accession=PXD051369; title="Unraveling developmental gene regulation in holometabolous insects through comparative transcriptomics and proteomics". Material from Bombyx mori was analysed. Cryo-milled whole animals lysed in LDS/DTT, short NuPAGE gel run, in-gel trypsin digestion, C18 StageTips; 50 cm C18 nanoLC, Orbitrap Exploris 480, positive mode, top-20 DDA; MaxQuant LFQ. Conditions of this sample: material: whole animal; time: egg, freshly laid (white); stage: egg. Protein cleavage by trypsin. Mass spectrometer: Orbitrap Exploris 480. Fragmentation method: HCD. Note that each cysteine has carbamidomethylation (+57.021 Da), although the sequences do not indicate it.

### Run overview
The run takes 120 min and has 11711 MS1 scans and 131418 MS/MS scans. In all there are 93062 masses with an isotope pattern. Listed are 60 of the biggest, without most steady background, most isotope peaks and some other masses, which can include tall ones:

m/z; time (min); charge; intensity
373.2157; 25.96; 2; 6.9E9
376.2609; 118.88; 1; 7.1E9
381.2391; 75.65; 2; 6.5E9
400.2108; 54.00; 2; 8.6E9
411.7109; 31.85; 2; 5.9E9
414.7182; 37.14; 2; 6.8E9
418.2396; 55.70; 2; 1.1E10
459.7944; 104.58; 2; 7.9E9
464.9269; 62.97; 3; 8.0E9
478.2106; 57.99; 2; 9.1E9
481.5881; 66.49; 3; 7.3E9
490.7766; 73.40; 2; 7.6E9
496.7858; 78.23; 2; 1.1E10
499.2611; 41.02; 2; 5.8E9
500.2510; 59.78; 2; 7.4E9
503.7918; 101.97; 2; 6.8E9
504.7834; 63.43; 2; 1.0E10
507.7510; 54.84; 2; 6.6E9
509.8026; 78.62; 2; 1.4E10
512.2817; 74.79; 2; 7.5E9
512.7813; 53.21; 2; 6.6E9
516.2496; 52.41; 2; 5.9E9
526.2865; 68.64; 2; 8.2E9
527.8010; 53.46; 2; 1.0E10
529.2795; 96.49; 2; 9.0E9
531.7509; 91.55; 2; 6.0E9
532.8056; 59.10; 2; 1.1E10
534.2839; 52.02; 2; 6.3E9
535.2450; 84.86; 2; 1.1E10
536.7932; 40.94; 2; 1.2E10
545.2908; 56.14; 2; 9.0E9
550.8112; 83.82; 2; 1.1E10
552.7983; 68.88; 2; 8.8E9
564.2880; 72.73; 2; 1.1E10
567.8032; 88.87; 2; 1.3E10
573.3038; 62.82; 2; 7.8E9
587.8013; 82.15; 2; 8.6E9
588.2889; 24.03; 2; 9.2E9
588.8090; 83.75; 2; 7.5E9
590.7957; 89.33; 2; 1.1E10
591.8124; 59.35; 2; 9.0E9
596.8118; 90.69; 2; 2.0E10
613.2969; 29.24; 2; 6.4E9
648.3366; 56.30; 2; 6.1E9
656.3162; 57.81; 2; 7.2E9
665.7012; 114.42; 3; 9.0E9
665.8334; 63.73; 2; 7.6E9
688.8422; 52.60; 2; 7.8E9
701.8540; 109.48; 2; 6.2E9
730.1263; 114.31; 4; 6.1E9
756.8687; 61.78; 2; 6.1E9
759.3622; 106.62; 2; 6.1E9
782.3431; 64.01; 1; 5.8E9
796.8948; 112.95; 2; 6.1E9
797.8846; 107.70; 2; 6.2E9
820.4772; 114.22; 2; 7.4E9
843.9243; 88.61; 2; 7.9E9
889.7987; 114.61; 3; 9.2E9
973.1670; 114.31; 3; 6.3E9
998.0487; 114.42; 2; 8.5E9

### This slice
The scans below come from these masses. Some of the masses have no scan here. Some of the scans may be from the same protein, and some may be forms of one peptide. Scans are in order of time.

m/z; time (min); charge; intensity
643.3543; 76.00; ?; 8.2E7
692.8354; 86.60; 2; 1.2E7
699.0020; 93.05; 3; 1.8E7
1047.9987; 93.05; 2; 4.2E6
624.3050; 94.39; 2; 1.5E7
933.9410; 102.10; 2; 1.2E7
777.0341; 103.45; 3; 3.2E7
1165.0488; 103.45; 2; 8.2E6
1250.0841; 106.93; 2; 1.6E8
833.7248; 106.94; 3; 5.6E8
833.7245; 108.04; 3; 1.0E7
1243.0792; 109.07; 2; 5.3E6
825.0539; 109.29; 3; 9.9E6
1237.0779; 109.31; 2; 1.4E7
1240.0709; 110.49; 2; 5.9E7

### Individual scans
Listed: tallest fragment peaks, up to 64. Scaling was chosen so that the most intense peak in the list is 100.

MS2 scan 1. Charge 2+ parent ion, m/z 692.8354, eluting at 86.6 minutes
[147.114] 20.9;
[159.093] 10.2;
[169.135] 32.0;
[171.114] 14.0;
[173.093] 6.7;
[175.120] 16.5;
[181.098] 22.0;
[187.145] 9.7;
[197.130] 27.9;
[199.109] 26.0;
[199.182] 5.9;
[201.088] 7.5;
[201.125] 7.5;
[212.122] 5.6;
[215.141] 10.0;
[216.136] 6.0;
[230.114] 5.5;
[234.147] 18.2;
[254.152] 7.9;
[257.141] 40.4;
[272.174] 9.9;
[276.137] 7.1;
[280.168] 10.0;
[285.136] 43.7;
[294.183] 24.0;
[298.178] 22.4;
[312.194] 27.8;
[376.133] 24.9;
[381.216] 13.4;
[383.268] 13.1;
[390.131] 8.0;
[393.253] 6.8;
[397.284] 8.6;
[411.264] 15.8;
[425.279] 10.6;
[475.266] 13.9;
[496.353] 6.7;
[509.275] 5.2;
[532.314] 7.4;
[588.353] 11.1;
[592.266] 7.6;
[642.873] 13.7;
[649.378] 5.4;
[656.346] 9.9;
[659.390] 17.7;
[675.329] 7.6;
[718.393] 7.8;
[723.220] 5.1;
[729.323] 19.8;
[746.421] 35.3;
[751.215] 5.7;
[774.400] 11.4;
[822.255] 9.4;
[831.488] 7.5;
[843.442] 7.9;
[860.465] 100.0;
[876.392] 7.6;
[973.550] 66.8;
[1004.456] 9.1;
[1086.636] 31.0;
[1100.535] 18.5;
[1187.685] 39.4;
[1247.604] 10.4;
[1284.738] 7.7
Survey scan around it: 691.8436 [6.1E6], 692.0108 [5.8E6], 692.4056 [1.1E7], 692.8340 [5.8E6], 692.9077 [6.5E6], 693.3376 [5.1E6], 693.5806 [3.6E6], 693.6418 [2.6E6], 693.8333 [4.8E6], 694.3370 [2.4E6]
Fragment annotation:
147.114,y1
234.147,y2
381.216,y3
509.275,y4
656.346,y5
1100.535,y9
1247.604,y10
285.136,b2
729.323,b6
876.392,b7
1004.456,b8
216.136,y2-H2O
257.141,a2
Assignment: HFTDLDFQFSK - 0.99
Protein: Egg-specific protein (693022, Q17219)

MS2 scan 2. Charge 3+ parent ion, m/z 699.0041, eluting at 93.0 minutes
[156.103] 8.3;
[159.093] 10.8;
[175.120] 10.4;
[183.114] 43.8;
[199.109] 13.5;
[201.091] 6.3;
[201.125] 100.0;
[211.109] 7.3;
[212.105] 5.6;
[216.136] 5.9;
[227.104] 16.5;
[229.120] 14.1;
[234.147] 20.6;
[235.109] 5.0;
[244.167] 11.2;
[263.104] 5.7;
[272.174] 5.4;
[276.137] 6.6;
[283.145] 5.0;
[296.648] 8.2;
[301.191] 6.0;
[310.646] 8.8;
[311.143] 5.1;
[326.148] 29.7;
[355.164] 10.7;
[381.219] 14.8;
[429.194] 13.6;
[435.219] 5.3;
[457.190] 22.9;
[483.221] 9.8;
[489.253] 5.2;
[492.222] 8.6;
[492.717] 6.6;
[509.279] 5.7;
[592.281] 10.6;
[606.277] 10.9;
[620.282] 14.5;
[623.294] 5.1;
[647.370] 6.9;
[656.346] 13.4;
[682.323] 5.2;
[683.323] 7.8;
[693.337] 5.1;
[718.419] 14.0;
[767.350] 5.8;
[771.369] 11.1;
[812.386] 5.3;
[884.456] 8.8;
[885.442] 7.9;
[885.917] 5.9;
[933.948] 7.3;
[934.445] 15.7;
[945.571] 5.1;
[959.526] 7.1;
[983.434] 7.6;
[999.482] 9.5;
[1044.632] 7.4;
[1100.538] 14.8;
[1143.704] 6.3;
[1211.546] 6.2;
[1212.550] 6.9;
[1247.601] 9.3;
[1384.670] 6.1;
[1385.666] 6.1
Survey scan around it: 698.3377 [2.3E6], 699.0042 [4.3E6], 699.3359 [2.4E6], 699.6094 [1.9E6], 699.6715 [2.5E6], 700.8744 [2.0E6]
Against scan 1, this peptide measures about 710.33 Da heavier. Shared peaks include that scan's y2, y3, y4, y5, y9 and y10.
Fragment annotation:
234.147,y2
381.219,y3
509.279,y4
656.346,y5
771.369,y6
884.456,y7
999.482,y8
1100.538,y9
1247.601,y10
1384.670,y11
933.948,y15 2+
229.120,b2
1211.546,b10
606.277,b10 2+
216.136,y2-H2O
812.386,y13-NH3 2+
211.109,b2-H2O
201.125,a2
693.337,parent-NH3 3+
355.164,internal PEQ
483.221,internal PEQQ
620.282,internal PEQQH
767.350,internal PEQQHF
934.445,y15 2+ isotope
1212.550,b10 isotope
1385.666,y11 isotope
Assignment: EVPEQQHFTDLDFQFSK - 0.99
Protein: Egg-specific protein (693022, Q17219)

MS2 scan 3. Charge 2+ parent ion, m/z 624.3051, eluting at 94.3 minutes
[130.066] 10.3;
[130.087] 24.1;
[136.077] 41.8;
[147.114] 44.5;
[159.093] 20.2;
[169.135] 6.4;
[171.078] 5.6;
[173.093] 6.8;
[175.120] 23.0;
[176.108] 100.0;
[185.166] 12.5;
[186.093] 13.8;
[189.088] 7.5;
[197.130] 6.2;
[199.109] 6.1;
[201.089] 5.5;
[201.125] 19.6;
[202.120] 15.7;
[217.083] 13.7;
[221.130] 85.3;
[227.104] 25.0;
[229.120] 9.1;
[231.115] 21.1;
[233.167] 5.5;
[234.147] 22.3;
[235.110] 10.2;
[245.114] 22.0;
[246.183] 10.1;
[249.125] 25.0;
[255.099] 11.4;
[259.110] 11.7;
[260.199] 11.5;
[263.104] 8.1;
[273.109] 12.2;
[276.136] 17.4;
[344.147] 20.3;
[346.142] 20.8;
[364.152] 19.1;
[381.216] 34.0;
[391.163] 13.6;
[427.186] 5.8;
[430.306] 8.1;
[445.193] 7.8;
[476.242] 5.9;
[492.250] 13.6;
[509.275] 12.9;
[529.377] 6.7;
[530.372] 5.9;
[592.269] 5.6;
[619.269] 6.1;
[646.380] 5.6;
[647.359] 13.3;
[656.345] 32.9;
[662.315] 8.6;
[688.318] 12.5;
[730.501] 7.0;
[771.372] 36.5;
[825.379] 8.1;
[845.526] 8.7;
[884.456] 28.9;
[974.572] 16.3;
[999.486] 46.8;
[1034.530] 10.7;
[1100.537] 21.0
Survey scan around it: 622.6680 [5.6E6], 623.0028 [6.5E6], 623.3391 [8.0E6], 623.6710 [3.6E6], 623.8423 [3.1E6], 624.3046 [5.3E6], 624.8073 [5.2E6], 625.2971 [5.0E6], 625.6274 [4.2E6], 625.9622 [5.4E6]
Relative to scan 1, this peptide measures about 137.06 Da lighter. Shared peaks include scan 1's y1, y2, y3, y4, y5 and y9. Moved by the same mass: scan 1's b6 to 592.269 (b5 here).
Fragment annotation:
147.114,y1
234.147,y2
381.216,y3
509.275,y4
656.345,y5
771.372,y6
884.456,y7
999.486,y8
1100.537,y9
249.125,b2
364.152,b3
592.269,b5
130.087,y1-NH3
492.250,y4-NH3
231.115,b2-H2O
346.142,b3-H2O
221.130,a2
189.088,internal TD-CO
201.125,internal DL-CO
217.083,internal TD
229.120,internal DL
235.110,internal FS
263.104,internal DF
276.136,internal FQ
344.147,internal DLD
391.163,internal DFQ
445.193,internal TDLD
Assignment: FTDLDFQFSK - 0.99
Protein: Egg-specific protein (693022, Q17219)

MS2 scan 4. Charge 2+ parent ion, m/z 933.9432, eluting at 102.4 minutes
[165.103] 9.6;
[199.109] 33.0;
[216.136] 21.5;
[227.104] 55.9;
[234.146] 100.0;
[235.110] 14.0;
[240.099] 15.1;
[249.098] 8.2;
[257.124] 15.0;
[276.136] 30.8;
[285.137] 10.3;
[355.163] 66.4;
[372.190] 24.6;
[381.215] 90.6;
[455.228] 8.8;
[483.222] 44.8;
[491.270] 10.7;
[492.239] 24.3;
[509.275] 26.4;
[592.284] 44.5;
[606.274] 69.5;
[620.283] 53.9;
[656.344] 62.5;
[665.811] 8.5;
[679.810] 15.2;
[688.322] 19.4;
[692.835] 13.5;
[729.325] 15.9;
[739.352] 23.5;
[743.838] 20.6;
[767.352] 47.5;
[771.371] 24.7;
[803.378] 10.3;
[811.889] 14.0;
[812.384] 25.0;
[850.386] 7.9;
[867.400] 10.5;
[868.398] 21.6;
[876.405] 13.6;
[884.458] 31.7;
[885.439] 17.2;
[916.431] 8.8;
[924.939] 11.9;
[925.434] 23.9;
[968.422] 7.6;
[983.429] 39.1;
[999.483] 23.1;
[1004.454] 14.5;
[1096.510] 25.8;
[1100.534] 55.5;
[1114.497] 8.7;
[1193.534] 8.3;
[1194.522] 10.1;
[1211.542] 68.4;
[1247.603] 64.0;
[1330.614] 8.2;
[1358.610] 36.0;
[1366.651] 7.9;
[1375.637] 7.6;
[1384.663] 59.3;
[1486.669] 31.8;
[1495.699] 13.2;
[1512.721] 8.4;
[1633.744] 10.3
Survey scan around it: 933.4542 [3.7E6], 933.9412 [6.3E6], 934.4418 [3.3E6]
Relative to scan 2, this peptide measures about 228.12 Da lighter. Recurring here: scan 2's y4, y5, y6, y7, y8, y9, y10 and y11. Shifted by that mass: scan 2's b10 to 983.429 (b8 here).
Fragment annotation:
234.146,y2
381.215,y3
509.275,y4
656.344,y5
771.371,y6
884.458,y7
999.483,y8
1100.534,y9
1247.603,y10
1384.663,y11
692.835,y11 2+
1512.721,y12
227.104,b2
355.163,b3
483.222,b4
620.283,b5
767.352,b6
868.398,b7
983.429,b8
1096.510,b9
1211.542,b10
606.274,b10 2+
1358.610,b11
679.810,b11 2+
1486.669,b12
743.838,b12 2+
1633.744,b13
216.136,y2-H2O
1366.651,y11-H2O
1495.699,y12-NH3
811.889,y13-H2O 2+
812.384,y13-NH3 2+
876.405,y14-H2O 2+
850.386,b7-H2O
1193.534,b10-H2O
1194.522,b10-NH3
199.109,a2
455.228,a4
592.284,a5
739.352,a6
1330.614,a11
924.939,parent-H2O 2+
925.434,parent-NH3 2+
235.110,internal FS
257.124,internal QQ
276.136,internal FQ
285.137,internal HF
Assignment: PEQQHFTDLDFQFSK - 0.99
Protein: Egg-specific protein (693022, Q17219)

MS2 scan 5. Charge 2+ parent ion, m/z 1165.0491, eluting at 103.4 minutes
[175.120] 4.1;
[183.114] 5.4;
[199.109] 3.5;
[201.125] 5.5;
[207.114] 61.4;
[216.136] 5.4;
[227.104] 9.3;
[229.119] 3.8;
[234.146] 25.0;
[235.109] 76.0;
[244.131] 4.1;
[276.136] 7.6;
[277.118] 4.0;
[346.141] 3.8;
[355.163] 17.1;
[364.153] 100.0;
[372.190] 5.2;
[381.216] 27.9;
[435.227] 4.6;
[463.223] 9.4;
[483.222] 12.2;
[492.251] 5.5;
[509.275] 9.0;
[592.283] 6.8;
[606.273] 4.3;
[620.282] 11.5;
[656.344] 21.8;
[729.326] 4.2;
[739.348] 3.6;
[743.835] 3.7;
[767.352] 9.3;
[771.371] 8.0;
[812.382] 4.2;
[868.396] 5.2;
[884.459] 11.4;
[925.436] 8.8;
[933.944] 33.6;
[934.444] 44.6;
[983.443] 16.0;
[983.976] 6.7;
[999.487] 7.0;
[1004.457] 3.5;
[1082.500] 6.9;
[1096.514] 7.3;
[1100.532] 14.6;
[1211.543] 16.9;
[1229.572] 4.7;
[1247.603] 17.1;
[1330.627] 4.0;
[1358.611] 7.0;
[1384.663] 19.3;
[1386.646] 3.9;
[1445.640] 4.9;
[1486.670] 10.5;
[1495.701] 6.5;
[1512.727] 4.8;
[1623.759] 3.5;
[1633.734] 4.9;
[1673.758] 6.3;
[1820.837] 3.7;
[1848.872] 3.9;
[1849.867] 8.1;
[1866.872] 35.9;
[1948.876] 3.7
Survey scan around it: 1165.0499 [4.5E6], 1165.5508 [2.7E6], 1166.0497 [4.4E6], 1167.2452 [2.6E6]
Compared with scan 2, this peptide measures about 234.09 Da heavier. Shared peaks include scan 2's y5, y6, y7, y8, y9, y10, y11 and y15 2+. Shifted by that mass: that scan's b2 to 463.223 (b4 here), b10 to 1445.640 (b12 here).
Fragment annotation:
234.146,y2
381.216,y3
509.275,y4
656.344,y5
771.371,y6
884.459,y7
999.487,y8
1100.532,y9
1247.603,y10
1384.663,y11
1512.727,y12
1866.872,y15
933.944,y15 2+
235.109,b2
364.153,b3
463.223,b4
1082.500,b9
1229.572,b10
1330.627,b11
1445.640,b12
1673.758,b14
1820.837,b15
1948.876,b16
216.136,y2-H2O
492.251,y4-NH3
1495.701,y12-NH3
1623.759,y13-NH3
812.382,y13-NH3 2+
1848.872,y15-H2O
1849.867,y15-NH3
925.436,y15-NH3 2+
346.141,b3-H2O
207.114,a2
435.227,a4
199.109,internal PE-CO
201.125,internal EV-CO
227.104,internal PE
229.119,internal EV
276.136,internal FQ
277.118,internal FE
355.163,internal PEQ
483.222,internal PEQQ
620.282,internal PEQQH
767.352,internal PEQQHF
934.444,y15 2+ isotope
Assignment: SFEVPEQQHFTDLDFQFSK - 0.99
Protein: Egg-specific protein (693022, Q17219)

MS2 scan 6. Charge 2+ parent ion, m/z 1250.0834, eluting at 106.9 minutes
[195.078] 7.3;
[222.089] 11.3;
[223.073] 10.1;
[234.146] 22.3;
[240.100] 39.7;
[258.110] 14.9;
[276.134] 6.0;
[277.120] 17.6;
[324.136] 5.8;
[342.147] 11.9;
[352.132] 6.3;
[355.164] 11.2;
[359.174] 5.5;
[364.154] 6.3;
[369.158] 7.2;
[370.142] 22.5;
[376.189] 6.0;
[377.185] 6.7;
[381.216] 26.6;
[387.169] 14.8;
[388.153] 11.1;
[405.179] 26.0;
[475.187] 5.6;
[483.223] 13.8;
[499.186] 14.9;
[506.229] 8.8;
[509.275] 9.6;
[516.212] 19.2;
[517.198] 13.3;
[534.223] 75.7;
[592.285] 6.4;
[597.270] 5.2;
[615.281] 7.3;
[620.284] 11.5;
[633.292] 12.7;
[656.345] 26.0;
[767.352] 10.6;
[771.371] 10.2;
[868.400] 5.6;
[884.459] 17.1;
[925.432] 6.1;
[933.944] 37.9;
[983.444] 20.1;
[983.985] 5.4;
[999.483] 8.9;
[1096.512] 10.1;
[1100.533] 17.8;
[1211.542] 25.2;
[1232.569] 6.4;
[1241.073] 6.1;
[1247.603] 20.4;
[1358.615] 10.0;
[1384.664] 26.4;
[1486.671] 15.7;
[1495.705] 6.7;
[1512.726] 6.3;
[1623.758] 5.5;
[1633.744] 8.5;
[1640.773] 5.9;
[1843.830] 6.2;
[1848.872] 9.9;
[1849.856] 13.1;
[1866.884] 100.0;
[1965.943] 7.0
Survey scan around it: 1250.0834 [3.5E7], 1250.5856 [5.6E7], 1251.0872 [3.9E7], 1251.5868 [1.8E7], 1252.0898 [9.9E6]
Relative to scan 5, the neutral mass is about 170.07 Da heavier. Recurring here: that scan's y7, y8, y9, y10, y11, y12, y15 and y15 2+. Moved by the same mass: scan 5's b2 to 405.179 (b3 here), b3 to 534.223 (b4 here), b4 to 633.292 (b5 here), b14 to 1843.830 (b15 here).
Fragment annotation:
234.146,y2
381.216,y3
509.275,y4
656.345,y5
771.371,y6
884.459,y7
999.483,y8
1100.533,y9
1247.603,y10
1384.664,y11
1512.726,y12
1640.773,y13
1866.884,y15
933.944,y15 2+
1965.943,y16
258.110,b2
405.179,b3
534.223,b4
633.292,b5
1843.830,b15
1495.705,y12-NH3
1623.758,y13-NH3
1848.872,y15-H2O
1849.856,y15-NH3
925.432,y15-NH3 2+
240.100,b2-H2O
387.169,b3-H2O
388.153,b3-NH3
516.212,b4-H2O
517.198,b4-NH3
615.281,b5-H2O
377.185,a3
506.229,a4
1241.073,parent-H2O 2+
276.134,internal FQ
277.120,internal FE
355.164,internal PEQ
364.154,internal SFE
376.189,internal FEV
483.223,internal PEQQ
620.284,internal PEQQH
767.352,internal PEQQHF
Assignment: [+42.0106]-QSFEVPEQQHFTDLDFQFSK - 0.90
Protein: Egg-specific protein (693022, Q17219)

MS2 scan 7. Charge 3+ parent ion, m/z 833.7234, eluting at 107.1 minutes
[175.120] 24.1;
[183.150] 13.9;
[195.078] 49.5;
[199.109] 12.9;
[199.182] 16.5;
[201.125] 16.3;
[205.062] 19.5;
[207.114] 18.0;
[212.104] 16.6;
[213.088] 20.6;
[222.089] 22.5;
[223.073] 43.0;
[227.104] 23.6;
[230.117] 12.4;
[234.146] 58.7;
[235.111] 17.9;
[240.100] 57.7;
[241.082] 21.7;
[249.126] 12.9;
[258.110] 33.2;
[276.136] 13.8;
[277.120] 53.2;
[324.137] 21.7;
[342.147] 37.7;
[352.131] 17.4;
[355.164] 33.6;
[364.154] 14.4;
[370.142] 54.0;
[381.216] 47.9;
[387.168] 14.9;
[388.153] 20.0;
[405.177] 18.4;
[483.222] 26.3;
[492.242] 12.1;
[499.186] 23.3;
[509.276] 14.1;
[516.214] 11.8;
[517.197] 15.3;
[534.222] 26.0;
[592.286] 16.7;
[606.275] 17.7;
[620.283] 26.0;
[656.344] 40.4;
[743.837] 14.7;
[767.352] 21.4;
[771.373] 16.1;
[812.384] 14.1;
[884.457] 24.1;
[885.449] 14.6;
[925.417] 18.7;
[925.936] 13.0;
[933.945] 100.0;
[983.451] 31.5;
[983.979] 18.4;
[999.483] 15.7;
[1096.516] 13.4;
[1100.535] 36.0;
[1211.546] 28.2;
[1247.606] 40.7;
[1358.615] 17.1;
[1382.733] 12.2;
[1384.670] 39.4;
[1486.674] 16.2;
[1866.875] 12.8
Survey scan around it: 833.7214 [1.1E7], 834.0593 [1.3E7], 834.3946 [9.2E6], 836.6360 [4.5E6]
The same neutral mass as scan 6, at another charge and at about the same time. The peaks in common include that scan's y6, y7, y8, y9, y10, y11, y15 and y15 2+.
Fragment annotation:
234.146,y2
381.216,y3
509.276,y4
656.344,y5
771.373,y6
884.457,y7
999.483,y8
1100.535,y9
1247.606,y10
1384.670,y11
1866.875,y15
933.945,y15 2+
258.110,b2
405.177,b3
534.222,b4
812.384,y13-NH3 2+
240.100,b2-H2O
241.082,b2-NH3
387.168,b3-H2O
388.153,b3-NH3
516.214,b4-H2O
517.197,b4-NH3
230.117,a2
199.109,internal PE-CO
207.114,internal SF-CO
227.104,internal PE
235.111,internal SF
249.126,internal FT
276.136,internal FQ
277.120,internal FE
355.164,internal PEQ
364.154,internal SFE
483.222,internal PEQQ
620.283,internal PEQQH
767.352,internal PEQQHF
Assignment: [+42.0106]-QSFEVPEQQHFTDLDFQFSK - 0.75
Protein: Egg-specific protein (693022, Q17219), if the peptide is right

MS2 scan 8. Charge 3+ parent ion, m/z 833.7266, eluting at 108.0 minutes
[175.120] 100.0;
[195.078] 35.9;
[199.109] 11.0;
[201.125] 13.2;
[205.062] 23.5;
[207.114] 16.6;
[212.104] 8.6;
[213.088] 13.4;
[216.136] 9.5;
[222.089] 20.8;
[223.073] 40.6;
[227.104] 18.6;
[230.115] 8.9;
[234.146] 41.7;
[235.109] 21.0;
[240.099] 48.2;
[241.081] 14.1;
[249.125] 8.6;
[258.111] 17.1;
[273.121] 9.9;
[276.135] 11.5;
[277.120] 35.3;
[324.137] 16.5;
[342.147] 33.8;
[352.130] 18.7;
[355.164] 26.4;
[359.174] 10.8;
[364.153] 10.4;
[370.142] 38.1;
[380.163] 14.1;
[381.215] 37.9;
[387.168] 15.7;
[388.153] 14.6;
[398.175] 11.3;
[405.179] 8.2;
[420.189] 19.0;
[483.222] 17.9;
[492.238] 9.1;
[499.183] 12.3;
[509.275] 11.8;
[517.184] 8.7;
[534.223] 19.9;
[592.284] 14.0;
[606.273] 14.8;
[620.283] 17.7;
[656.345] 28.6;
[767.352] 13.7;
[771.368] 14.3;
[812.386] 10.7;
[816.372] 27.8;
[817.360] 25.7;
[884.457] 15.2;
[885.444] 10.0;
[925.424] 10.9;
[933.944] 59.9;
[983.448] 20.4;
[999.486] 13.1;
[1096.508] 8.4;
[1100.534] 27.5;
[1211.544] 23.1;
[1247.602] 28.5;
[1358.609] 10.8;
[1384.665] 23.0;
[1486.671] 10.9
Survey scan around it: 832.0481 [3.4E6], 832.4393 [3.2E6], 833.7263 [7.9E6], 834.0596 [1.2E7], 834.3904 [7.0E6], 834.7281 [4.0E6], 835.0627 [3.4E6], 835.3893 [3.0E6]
The same neutral mass as scan 6, at another charge. The peaks in common include that scan's y5, y6, y7, y8, y9, y10, y11 and y15 2+.
Fragment annotation:
234.146,y2
381.215,y3
509.275,y4
656.345,y5
771.368,y6
884.457,y7
999.486,y8
1100.534,y9
1247.602,y10
1384.665,y11
933.944,y15 2+
258.111,b2
405.179,b3
534.223,b4
216.136,y2-H2O
812.386,y13-NH3 2+
925.424,y15-NH3 2+
240.099,b2-H2O
241.081,b2-NH3
387.168,b3-H2O
388.153,b3-NH3
230.115,a2
355.164,internal PEQ
364.153,internal SFE
483.222,internal PEQQ
620.283,internal PEQQH
767.352,internal PEQQHF
Assignment: [+42.0106]-QSFEVPEQQHFTDLDFQFSK - 0.90
Protein: Egg-specific protein (693022, Q17219)

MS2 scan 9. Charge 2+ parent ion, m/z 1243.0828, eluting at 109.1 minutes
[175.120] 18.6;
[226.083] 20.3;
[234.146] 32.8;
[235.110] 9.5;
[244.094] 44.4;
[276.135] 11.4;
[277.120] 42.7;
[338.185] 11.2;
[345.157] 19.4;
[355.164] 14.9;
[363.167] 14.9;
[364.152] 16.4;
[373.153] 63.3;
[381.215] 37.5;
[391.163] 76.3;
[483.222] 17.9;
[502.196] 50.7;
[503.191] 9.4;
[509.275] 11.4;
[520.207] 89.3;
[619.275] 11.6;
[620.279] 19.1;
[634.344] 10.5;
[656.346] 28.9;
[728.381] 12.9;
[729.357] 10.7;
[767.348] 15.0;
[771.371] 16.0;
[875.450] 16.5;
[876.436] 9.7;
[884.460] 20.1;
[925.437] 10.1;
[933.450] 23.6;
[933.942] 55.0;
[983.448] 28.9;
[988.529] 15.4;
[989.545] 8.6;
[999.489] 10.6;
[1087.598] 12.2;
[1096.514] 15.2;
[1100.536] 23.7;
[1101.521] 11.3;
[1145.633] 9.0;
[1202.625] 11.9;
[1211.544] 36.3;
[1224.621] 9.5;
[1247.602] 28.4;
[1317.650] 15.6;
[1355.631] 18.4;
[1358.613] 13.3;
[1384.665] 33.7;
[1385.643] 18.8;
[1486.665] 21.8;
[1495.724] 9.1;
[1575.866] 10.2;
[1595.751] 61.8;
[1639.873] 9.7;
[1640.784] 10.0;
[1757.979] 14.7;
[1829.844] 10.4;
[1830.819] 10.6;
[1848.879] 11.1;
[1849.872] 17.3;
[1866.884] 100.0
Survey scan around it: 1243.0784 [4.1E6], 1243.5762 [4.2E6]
Compared with scan 6, this peptide measures about 14.00 Da lighter. Shared peaks include that scan's y7, y8, y9, y10, y11, y13, y15 and y15 2+.
Fragment annotation:
234.146,y2
381.215,y3
509.275,y4
656.346,y5
771.371,y6
884.460,y7
999.489,y8
1100.536,y9
1247.602,y10
1384.665,y11
1640.784,y13
1866.884,y15
933.942,y15 2+
244.094,b2
391.163,b3
520.207,b4
619.275,b5
1486.665,b12
1848.879,y15-H2O
925.437,y15-NH3 2+
226.083,b2-H2O
373.153,b3-H2O
502.196,b4-H2O
363.167,a3
235.110,internal SF
276.135,internal FQ
277.120,internal FE
355.164,internal PEQ
364.152,internal SFE
483.222,internal PEQQ
620.279,internal PEQQH
767.348,internal PEQQHF
1849.872,y15-H2O isotope
Assignment: [+27.9949]-QSFEVPEQQHFTDLDFQFSK - 0.90
Protein: Egg-specific protein (693022, Q17219)

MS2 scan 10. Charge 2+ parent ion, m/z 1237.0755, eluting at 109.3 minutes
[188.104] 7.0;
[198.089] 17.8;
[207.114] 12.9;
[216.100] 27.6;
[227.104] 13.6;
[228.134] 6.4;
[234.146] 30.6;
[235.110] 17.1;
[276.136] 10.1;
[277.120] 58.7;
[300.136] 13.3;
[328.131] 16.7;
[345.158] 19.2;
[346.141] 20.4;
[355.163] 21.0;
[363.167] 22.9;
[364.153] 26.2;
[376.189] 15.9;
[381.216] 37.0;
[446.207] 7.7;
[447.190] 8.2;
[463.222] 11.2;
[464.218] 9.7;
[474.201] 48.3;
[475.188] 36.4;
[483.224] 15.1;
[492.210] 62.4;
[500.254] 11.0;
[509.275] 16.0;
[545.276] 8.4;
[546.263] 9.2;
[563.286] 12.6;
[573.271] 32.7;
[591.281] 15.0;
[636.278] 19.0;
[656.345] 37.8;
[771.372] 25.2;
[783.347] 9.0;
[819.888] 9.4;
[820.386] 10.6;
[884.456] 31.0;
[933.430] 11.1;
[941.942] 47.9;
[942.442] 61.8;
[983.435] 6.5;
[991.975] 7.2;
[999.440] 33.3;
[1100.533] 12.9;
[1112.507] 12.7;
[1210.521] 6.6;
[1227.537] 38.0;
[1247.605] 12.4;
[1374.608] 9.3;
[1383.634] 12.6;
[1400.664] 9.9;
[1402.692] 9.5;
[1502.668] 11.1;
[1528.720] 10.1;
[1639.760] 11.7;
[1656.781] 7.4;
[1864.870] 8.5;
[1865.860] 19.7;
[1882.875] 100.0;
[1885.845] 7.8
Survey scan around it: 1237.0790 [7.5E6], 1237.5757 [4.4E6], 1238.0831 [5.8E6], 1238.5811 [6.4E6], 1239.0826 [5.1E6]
Compared with scan 9, this peptide measures about 12.01 Da lighter. The peaks in common include scan 9's y2, y3, y4, y5, y6, y7, y9 and y10.
Fragment annotation:
234.146,y2
381.216,y3
509.275,y4
656.345,y5
771.372,y6
884.456,y7
1100.533,y9
1247.605,y10
1400.664,y11
1528.720,y12
1656.781,y13
1882.875,y15
941.942,y15 2+
216.100,b2
363.167,b3
492.210,b4
591.281,b5
1383.634,y11-NH3
1639.760,y13-NH3
819.888,y13-H2O 2+
820.386,y13-NH3 2+
1864.870,y15-H2O
1865.860,y15-NH3
933.430,y15-NH3 2+
198.089,b2-H2O
345.158,b3-H2O
346.141,b3-NH3
474.201,b4-H2O
475.188,b4-NH3
573.271,b5-H2O
188.104,a2
464.218,a4
563.286,a5
207.114,internal SF-CO
227.104,internal PE
235.110,internal SF
276.136,internal FQ
277.120,internal FE
355.163,internal PEQ
364.153,internal SFE
376.189,internal FEV
463.222,internal SFEV
483.224,internal PEQQ
636.278,internal PEQQH[+15.9949]
783.347,internal PEQQH[+15.9949]F
942.442,y15 2+ isotope
Assignment: QSFEVPEQQH[+15.9949]FTDLDFQFSK - 0.90
Protein: Egg-specific protein (693022, Q17219)

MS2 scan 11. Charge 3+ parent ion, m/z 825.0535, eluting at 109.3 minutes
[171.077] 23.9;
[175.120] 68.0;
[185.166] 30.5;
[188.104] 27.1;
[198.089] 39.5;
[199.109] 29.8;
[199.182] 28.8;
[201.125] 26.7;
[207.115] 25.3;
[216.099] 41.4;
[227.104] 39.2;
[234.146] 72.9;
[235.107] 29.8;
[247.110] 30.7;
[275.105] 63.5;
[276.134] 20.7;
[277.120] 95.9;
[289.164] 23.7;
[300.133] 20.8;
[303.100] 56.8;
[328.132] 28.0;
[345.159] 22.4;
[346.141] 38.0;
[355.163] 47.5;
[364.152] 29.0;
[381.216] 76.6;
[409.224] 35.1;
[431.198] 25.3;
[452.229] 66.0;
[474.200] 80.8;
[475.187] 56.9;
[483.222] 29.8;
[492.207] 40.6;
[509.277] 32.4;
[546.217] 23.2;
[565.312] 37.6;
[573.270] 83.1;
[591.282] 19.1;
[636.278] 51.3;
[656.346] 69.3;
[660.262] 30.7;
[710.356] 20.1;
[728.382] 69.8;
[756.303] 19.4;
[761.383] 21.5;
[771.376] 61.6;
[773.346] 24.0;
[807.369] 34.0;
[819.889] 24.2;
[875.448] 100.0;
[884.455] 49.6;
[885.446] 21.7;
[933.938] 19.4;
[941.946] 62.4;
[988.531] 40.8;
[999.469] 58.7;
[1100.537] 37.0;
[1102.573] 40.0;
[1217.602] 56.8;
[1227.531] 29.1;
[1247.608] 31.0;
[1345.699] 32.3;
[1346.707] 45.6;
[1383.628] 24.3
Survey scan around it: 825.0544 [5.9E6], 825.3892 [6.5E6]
Same neutral mass as scan 10, at another charge and at about the same time. The peaks in common include that scan's y3, y4, y5, y6, y7, y9, y10 and y15 2+.
Fragment annotation:
234.146,y2
381.216,y3
509.277,y4
656.346,y5
771.376,y6
884.455,y7
999.469,y8
1100.537,y9
1247.608,y10
941.946,y15 2+
216.099,b2
492.207,b4
591.282,b5
1383.628,y11-NH3
819.889,y13-H2O 2+
198.089,b2-H2O
345.159,b3-H2O
346.141,b3-NH3
474.200,b4-H2O
475.187,b4-NH3
573.270,b5-H2O
188.104,a2
355.163,internal PEQ
364.152,internal SFE
483.222,internal PEQQ
636.278,internal PEQQH[+15.9949]
Assignment: QSFEVPEQQH[+15.9949]FTDLDFQFSK - 0.50 or QSFEVP[+15.9949]EQQHFTDLDFQFSK - 0.20
Positional isomers that this scan does not fully resolve.
Protein: Egg-specific protein (693022, Q17219), if the peptide is right

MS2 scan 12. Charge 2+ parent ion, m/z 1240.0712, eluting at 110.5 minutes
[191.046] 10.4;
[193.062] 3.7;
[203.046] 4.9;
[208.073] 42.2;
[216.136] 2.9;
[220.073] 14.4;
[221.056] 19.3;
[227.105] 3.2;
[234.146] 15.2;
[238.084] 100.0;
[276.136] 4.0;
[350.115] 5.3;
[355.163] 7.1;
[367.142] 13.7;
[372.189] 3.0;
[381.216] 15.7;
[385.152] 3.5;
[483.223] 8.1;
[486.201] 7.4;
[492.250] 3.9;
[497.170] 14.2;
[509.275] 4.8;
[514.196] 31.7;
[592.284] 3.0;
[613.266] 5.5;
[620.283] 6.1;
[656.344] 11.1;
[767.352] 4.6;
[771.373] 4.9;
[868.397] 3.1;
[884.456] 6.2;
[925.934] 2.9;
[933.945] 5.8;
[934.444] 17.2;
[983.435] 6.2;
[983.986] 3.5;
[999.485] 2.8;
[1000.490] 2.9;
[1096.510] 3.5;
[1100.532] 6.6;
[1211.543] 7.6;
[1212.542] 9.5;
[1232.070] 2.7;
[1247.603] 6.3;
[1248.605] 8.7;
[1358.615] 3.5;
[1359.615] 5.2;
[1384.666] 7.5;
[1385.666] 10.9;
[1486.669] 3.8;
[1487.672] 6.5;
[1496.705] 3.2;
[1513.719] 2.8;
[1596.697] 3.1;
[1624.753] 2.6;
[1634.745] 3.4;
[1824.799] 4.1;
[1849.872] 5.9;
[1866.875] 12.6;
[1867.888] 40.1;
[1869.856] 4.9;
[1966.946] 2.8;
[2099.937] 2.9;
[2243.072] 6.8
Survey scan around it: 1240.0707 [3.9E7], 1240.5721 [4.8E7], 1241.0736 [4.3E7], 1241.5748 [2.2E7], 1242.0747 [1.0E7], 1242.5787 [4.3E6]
Fragment annotation: nothing assigned
Assignment: unknown

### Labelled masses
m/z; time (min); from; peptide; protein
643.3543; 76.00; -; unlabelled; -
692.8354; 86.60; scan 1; HFTDLDFQFSK; Egg-specific protein (Q17219)
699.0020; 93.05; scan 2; EVPEQQHFTDLDFQFSK; Egg-specific protein (Q17219)
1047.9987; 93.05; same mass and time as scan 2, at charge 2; EVPEQQHFTDLDFQFSK; Egg-specific protein (Q17219)
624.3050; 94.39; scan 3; FTDLDFQFSK; Egg-specific protein (Q17219)
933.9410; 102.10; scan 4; PEQQHFTDLDFQFSK; Egg-specific protein (Q17219)
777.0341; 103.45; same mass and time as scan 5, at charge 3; SFEVPEQQHFTDLDFQFSK; Egg-specific protein (Q17219)
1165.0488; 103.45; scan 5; SFEVPEQQHFTDLDFQFSK; Egg-specific protein (Q17219)
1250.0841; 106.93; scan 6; [+42.0106]-QSFEVPEQQHFTDLDFQFSK; Egg-specific protein (Q17219)
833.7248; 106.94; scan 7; [+42.0106]-QSFEVPEQQHFTDLDFQFSK (uncertain); Egg-specific protein (Q17219), if the peptide is right
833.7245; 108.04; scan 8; [+42.0106]-QSFEVPEQQHFTDLDFQFSK; Egg-specific protein (Q17219)
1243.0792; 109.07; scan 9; [+27.9949]-QSFEVPEQQHFTDLDFQFSK; Egg-specific protein (Q17219)
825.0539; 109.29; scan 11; QSFEVPEQQH[+15.9949]FTDLDFQFSK (uncertain); Egg-specific protein (Q17219), if the peptide is right
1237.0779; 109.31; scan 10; QSFEVPEQQH[+15.9949]FTDLDFQFSK; Egg-specific protein (Q17219)
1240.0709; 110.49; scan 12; unlabelled; -

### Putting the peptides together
- Scans 1, 2, 3, 4, 5, 6, 8, 9 and 10: 6 peptides of Egg-specific protein (693022, Q17219). These scans cover residues 522-541 of its 559 residues. Scans 7 and 11 may belong here too.